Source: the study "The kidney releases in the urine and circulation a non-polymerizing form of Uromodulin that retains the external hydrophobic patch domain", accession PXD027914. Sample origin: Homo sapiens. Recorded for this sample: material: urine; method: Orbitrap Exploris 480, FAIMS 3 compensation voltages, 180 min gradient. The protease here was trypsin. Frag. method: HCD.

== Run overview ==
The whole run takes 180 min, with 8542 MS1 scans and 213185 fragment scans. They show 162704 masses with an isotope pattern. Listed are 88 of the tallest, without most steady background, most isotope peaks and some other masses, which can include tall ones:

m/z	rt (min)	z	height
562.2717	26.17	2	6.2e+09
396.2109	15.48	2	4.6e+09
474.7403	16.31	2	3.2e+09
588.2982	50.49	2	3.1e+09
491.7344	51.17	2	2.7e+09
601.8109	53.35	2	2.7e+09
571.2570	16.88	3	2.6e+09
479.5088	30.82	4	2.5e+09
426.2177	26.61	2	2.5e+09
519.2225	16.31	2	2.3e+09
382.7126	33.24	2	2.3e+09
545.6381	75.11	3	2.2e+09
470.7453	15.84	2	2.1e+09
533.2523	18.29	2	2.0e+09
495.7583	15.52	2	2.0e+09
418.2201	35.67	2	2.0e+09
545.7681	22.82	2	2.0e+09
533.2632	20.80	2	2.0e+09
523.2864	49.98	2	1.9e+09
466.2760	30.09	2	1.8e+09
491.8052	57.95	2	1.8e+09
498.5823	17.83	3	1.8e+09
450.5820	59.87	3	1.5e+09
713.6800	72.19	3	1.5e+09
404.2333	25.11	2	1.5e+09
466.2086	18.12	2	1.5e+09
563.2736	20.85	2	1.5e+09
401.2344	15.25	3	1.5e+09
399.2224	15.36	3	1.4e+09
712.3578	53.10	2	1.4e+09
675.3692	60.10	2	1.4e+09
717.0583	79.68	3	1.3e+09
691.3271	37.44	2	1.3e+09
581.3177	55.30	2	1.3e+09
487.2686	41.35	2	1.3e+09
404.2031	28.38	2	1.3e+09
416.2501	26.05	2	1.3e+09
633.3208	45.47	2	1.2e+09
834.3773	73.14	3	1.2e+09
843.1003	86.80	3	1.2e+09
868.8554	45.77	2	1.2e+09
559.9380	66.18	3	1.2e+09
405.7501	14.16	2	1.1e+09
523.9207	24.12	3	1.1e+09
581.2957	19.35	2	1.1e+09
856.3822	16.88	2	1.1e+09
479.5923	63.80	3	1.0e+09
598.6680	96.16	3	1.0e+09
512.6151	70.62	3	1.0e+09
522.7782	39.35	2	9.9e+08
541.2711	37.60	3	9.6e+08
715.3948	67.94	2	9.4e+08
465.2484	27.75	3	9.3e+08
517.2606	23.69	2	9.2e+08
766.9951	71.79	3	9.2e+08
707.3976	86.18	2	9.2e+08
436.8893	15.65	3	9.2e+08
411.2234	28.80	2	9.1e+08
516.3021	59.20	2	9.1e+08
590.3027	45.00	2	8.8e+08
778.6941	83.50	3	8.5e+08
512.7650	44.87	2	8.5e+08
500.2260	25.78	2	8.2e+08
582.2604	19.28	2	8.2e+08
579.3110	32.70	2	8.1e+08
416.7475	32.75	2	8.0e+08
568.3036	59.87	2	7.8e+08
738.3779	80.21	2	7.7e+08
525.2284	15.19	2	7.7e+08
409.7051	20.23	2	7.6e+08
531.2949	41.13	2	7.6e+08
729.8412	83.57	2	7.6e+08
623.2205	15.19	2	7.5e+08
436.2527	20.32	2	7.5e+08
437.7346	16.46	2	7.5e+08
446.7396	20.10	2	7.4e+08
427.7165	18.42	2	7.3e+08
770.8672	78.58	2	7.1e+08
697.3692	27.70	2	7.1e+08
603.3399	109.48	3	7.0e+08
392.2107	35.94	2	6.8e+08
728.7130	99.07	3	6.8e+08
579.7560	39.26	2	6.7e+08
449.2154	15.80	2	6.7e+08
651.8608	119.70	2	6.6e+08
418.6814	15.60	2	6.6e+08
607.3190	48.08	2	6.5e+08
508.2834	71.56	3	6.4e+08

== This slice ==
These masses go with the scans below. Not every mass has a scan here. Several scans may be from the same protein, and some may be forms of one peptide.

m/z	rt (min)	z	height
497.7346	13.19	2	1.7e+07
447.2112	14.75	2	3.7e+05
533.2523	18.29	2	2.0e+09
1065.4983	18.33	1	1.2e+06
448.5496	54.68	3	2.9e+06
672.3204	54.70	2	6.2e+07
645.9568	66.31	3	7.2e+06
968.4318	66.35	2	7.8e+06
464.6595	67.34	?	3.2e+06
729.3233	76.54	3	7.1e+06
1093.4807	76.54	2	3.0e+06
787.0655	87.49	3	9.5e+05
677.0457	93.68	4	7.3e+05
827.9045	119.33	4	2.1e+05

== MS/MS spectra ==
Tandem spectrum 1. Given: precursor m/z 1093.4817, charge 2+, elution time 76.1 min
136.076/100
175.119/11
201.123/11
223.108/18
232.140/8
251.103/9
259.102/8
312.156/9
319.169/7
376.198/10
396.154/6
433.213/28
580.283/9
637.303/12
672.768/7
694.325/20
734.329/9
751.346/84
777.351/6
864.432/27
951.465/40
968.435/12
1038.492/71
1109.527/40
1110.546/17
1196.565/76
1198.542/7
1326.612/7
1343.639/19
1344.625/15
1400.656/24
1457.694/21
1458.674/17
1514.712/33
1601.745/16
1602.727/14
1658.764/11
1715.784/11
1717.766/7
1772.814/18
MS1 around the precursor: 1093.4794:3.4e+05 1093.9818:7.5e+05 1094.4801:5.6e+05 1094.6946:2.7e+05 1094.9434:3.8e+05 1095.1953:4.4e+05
Proposed peptide: YSYGGGSGGGFSASSLGGGFGGGSR (prob. 99%)
Labelled peaks: Imm-Y at 136.076, y1 at 175.119, SL internal at 201.123, a2 at 223.108, b2 at 251.103, GGGS internal at 259.102, y3 at 319.169, y4 at 376.198, b3-18 at 396.154, y5 at 433.213, y6 at 580.283, y7 at 637.303, y8 at 694.325, y9-17 at 734.329, y9 at 751.346, y10 at 864.432, y11 at 951.465, y23^2 at 968.435, y12 at 1038.492, y13 at 1109.527, y14 at 1196.565, y15-17 at 1326.612, y15 at 1343.639, y16 at 1400.656, y17 at 1457.694, y18 at 1514.712, y19 at 1601.745, y20 at 1658.764, y21 at 1715.784, y22 at 1772.814

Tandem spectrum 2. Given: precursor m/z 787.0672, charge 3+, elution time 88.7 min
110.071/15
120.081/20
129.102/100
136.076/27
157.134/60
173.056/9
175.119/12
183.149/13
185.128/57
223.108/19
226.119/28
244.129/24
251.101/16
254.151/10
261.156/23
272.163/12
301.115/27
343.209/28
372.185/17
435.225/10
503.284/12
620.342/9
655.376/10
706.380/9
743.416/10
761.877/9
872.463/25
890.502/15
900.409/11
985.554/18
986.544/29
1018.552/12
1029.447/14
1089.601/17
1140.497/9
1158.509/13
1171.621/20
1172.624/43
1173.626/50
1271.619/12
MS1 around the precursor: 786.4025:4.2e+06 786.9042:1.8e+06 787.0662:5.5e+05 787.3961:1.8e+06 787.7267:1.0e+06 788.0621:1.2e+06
Proposed peptide: LASYLDKVQALE[Dehydrated]EANNDLENK (prob. 20%) / LASYLDKVQALEE[Dehydrated]ANNDLENK (prob. 15%)
The fragments leave the site open.
Labelled peaks, taking the likeliest candidate: y1-18 at 129.102, Imm-Y at 136.076, a2 at 157.134, b2 at 185.128, y2-17 at 244.129, b3-18 at 254.151, y2 at 261.156, b3 at 272.163, y3-18 at 372.185, b4 at 435.225, y4 at 503.284, b8 at 890.502, y8-17 at 900.409, b9 at 1018.552, y9-17 at 1029.447, b10 at 1089.601, y10-17 at 1140.497

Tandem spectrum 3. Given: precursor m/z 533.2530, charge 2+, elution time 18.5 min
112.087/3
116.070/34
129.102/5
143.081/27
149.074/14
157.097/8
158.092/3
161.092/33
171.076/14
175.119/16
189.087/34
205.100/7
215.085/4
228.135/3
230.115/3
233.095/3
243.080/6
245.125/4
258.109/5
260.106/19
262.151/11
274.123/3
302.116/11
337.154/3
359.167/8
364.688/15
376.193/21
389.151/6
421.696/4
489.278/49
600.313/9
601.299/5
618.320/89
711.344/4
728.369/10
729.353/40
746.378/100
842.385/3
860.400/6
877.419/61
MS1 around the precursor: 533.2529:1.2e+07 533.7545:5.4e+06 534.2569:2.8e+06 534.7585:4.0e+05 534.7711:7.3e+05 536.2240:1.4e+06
Proposed peptide: STMQELNSR (prob. 99%)
Labelled peaks: Imm-R-17 at 112.087, y1-17 at 158.092, a2 at 161.092, b2-18 at 171.076, y1 at 175.119, b2 at 189.087, TM-28 internal at 205.100, TM-18 internal at 215.085, LN internal at 228.135, QE-28 internal at 230.115, TM internal at 233.095, y2-17 at 245.125, QE internal at 258.109, MQ internal at 260.106, y2 at 262.151, b3-18 at 302.116, y3-17 at 359.167, y6-18^2 at 364.688, y3 at 376.193, MQE internal at 389.151, y4 at 489.278, y5-18 at 600.313, y5-17 at 601.299, y5 at 618.320, y6-18 at 728.369, y6-17 at 729.353, y6 at 746.378, y7-17 at 860.400, y7 at 877.419

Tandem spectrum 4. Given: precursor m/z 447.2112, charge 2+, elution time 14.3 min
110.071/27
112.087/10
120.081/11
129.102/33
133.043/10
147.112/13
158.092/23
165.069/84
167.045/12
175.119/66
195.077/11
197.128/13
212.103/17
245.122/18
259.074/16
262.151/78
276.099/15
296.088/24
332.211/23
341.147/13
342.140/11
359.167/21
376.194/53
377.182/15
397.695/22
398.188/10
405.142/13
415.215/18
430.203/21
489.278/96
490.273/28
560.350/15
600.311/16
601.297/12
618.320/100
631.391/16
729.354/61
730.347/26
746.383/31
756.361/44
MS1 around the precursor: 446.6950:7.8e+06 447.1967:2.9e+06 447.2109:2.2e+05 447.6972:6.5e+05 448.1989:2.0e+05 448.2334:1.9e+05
Relative to scan 3, this peptide measures about 172.08 Da lighter. Recurring here: scan 3's y1, y2, y3, y4, y5 and y6.
Proposed peptide: M[Oxidation]QELNSR (prob. 99%)
Labelled peaks: Imm-R-17 at 112.087, y1-17 at 158.092, y1 at 175.119, b2-64 at 212.103, y2-17 at 245.122, b2-17 at 259.074, y2 at 262.151, b2 at 276.099, b3-64 at 341.147, y3-17 at 359.167, y3 at 376.194, b3 at 405.142, parent-64^2 at 415.215, y4 at 489.278, y5-18 at 600.311, y5-17 at 601.297, y5 at 618.320, y6-17 at 729.354, y6 at 746.383

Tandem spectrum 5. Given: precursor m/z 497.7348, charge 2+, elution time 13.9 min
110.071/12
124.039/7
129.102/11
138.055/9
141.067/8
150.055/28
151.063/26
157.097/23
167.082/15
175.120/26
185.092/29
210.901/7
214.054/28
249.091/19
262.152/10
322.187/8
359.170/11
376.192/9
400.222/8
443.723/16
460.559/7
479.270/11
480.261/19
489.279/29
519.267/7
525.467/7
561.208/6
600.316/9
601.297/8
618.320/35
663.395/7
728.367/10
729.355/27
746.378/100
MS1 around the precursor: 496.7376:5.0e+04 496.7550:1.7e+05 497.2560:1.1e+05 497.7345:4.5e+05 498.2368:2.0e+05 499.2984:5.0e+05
Relative to scan 4, this peptide measures about 101.05 Da heavier. The peaks in common include scan 4's y1, y2, y3, y4, y5 and y6.
Proposed peptide: TM[Oxidation]QELNSR (prob. 99%)
Labelled peaks: y1 at 175.120, b2-64 at 185.092, b2 at 249.091, y2 at 262.152, y3-17 at 359.170, y3 at 376.192, y4 at 489.279, y5-18 at 600.316, y5-17 at 601.297, y5 at 618.320, y6-18 at 728.367, y6-17 at 729.355, y6 at 746.378

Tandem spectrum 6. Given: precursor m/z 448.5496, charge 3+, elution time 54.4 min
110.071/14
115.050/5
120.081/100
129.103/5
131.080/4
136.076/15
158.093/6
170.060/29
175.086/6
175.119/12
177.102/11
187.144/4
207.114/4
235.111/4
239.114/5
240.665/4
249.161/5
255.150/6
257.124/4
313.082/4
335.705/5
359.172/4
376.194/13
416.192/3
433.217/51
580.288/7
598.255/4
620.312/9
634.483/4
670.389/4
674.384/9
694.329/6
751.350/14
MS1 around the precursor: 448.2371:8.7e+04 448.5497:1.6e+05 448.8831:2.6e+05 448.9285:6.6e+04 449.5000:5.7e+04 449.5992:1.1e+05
Compared with scan 1, the neutral mass is about 842.32 Da lighter. Shared peaks include that scan's y1, y4, y5, y6, y8 and y9.
Proposed peptide: FSASSLGGGFGGGSR (prob. 99%)
Labelled peaks: GG internal at 115.050, Imm-F at 120.081, y1-17 at 158.093, y1 at 175.119, a2 at 207.114, b2 at 235.111, y4-17 at 359.172, y4 at 376.194, y5-17 at 416.192, y5 at 433.217, y6 at 580.288, y8 at 694.329, y9 at 751.350

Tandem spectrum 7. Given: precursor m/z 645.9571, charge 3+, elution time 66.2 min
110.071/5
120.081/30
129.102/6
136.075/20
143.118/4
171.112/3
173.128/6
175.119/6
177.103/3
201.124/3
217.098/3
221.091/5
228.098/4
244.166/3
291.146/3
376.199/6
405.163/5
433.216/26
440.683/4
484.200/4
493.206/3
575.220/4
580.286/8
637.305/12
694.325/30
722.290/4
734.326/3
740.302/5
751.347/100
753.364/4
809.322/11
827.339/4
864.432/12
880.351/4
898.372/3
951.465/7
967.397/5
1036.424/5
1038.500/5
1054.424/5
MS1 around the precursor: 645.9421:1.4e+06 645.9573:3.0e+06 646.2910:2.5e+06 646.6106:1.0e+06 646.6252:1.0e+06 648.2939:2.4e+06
Against scan 1, the neutral mass is about 250.10 Da lighter. Shared peaks include that scan's y5, y6, y7, y8, y9, y10, y11 and y12.
Proposed peptide: YGGGSGGGFSASSLGGGFGGGSR (prob. 99%)
Labelled peaks: Imm-F at 120.081, Imm-Y at 136.075, LG-28 internal at 143.118, LG internal at 171.112, SL-28 internal at 173.128, y1 at 175.119, SL internal at 201.124, b2 at 221.091, y4 at 376.199, y5 at 433.216, b8-18 at 575.220, y6 at 580.286, y7 at 637.305, y8 at 694.325, b9-18 at 722.290, y9-17 at 734.326, b9 at 740.302, y9 at 751.347, b10-18 at 809.322, b10 at 827.339, y10 at 864.432, b11-18 at 880.351, b11 at 898.372, y11 at 951.465, b12-18 at 967.397, y12 at 1038.500, b13-18 at 1054.424

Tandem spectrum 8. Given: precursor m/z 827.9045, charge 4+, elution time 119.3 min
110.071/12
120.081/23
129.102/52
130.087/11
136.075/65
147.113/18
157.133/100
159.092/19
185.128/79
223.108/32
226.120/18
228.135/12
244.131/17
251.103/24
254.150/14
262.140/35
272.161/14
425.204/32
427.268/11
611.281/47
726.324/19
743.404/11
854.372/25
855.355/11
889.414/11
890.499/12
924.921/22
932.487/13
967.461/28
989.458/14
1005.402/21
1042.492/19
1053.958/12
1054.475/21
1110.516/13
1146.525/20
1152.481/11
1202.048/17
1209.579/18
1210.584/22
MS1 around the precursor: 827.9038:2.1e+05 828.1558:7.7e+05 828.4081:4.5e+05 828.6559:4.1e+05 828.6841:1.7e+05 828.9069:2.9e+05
Proposed peptide: LASYLDKVQALEEAN[Ammonia-loss]NDLENKIQDWYDK (prob. 30%) / LASYLDKVQALEEANN[Ammonia-loss]DLENKIQDWYDK (prob. 30%) / LASYLDKVQALEEANNDLEN[Ammonia-loss]KIQDWYDK (prob. 5%)
The fragments leave the site open.
Labelled peaks, taking the likeliest candidate: y1-18 at 129.102, y1-17 at 130.087, Imm-Y at 136.075, y1 at 147.113, a2 at 157.133, Imm-W at 159.092, b2 at 185.128, SY-28 internal at 223.108, VQ internal at 228.135, y2-18 at 244.131, SY internal at 251.103, b3-18 at 254.150, y2 at 262.140, b3 at 272.161, y3 at 425.204, KVQA internal at 427.268, y4 at 611.281, y6 at 854.372, y14^2 at 889.414, b8 at 890.499, y15^2 at 924.921, y7 at 967.461, y16^2 at 989.458, y17^2 at 1053.958, y18^2 at 1110.516, y9 at 1209.579, y9 iso1 at 1210.584

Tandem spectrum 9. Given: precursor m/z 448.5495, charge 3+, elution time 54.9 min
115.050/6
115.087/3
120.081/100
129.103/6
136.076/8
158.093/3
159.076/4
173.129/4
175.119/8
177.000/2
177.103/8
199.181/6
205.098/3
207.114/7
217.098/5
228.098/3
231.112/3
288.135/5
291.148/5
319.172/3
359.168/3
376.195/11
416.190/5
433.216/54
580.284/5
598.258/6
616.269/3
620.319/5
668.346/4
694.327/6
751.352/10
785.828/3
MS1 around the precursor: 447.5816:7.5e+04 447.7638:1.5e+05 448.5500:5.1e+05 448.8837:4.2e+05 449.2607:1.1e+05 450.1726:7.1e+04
The same precursor as scan 6. The peaks in common include scan 6's y1, y4, y5, y6, y8 and y9.
Proposed peptide: FSASSLGGGFGGGSR (prob. 99%)
Labelled peaks: GG internal at 115.050, Imm-F at 120.081, y1-17 at 158.093, SA internal at 159.076, y1 at 175.119, GF-28 internal at 177.103, GF internal at 205.098, a2 at 207.114, b2-18 at 217.098, b3-18 at 288.135, y3 at 319.172, y4-17 at 359.168, y4 at 376.195, y5-17 at 416.190, y5 at 433.216, y6 at 580.284, y8 at 694.327, y9 at 751.352

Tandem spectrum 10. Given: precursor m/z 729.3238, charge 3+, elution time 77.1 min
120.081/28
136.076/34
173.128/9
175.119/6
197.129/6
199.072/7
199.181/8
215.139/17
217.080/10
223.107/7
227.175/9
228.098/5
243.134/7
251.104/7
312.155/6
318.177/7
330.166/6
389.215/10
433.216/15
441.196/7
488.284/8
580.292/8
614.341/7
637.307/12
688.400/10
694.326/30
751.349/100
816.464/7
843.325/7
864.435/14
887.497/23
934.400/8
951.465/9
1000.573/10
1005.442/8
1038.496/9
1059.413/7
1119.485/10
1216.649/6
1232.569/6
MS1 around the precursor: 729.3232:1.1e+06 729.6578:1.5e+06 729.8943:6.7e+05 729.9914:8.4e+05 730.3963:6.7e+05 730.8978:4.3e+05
The same neutral mass as scan 1, in a different charge state. Recurring here: scan 1's y1, y5, y7, y8, y9, y10, y11 and y12.
Proposed peptide: YSYGGGSGGGFSASSLGGGFGGGSR (prob. 90%)
Labelled peaks: Imm-F at 120.081, Imm-Y at 136.076, y1 at 175.119, a2 at 223.107, b2 at 251.104, y5 at 433.216, y7 at 637.307, y8 at 694.326, y9 at 751.349, b10 at 843.325, y10 at 864.435, y11 at 951.465, y12 at 1038.496, b12-18 at 1059.413

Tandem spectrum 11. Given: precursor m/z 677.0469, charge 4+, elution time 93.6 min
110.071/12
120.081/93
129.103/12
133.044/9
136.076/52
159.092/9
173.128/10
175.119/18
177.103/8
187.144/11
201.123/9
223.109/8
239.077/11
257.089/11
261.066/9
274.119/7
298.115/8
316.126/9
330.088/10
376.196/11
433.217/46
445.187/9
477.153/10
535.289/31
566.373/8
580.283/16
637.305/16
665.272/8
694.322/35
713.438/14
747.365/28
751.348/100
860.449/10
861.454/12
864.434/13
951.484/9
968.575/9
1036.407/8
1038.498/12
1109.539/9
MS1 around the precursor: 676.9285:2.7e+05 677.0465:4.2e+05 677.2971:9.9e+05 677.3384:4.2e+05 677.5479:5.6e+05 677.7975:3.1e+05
Compared with scan 10, the neutral mass is about 519.21 Da heavier. The peaks in common include that scan's y1, y5, y7, y8, y9, y10 and y12.
Proposed peptide: GGGGSFGYSYGGGSGGGFSASSLGGGFGGGSR (prob. 90%)
Labelled peaks: Imm-F at 120.081, Imm-Y at 136.076, SL-28 internal at 173.128, y1 at 175.119, SL internal at 201.123, b5-18 at 298.115, b5 at 316.126, y4 at 376.196, y5 at 433.217, b6-18 at 445.187, y6 at 580.283, y7 at 637.305, b8-18 at 665.272, y8 at 694.322, y9 at 751.348, y10 at 864.434, y12 at 1038.498, y13 at 1109.539

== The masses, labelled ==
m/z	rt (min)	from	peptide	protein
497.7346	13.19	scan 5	TM[Oxidation]QELNSR	KRT9 (or a close relative), a contaminant
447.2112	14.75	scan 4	M[Oxidation]QELNSR	KRT9 (or a close relative), a contaminant
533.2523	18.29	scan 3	STMQELNSR	KRT9 (or a close relative), a contaminant
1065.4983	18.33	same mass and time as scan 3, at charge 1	STMQELNSR	KRT9 (or a close relative), a contaminant
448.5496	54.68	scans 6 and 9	FSASSLGGGFGGGSR	KRT9 (or a close relative), a contaminant
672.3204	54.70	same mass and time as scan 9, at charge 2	FSASSLGGGFGGGSR	KRT9 (or a close relative), a contaminant
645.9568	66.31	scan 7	YGGGSGGGFSASSLGGGFGGGSR	KRT9 (or a close relative), a contaminant
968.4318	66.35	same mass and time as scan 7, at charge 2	YGGGSGGGFSASSLGGGFGGGSR	KRT9 (or a close relative), a contaminant
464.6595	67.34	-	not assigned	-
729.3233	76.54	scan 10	YSYGGGSGGGFSASSLGGGFGGGSR	KRT9 (or a close relative), a contaminant
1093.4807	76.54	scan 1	YSYGGGSGGGFSASSLGGGFGGGSR	KRT9 (or a close relative), a contaminant
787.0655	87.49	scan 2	LASYLDKVQALE[Dehydrated]EANNDLENK (only a guess)	KRT9 (or a close relative), a contaminant, if the peptide is right
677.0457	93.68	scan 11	GGGGSFGYSYGGGSGGGFSASSLGGGFGGGSR	KRT9 (or a close relative), a contaminant
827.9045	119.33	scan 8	LASYLDKVQALEEAN[Ammonia-loss]NDLENKIQDWYDK (only a guess)	KRT9 (or a close relative), a contaminant, if the peptide is right

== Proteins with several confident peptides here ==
- Scans 1, 3, 4, 5, 6, 7, 9, 10 and 11: 7 peptides of Keratin, type I cytoskeletal 9 (KRT9, P35527), a common contaminant. These scans cover residues 64-95 and 155-163 of its 623 residues. Scans 2 and 8 may belong here too.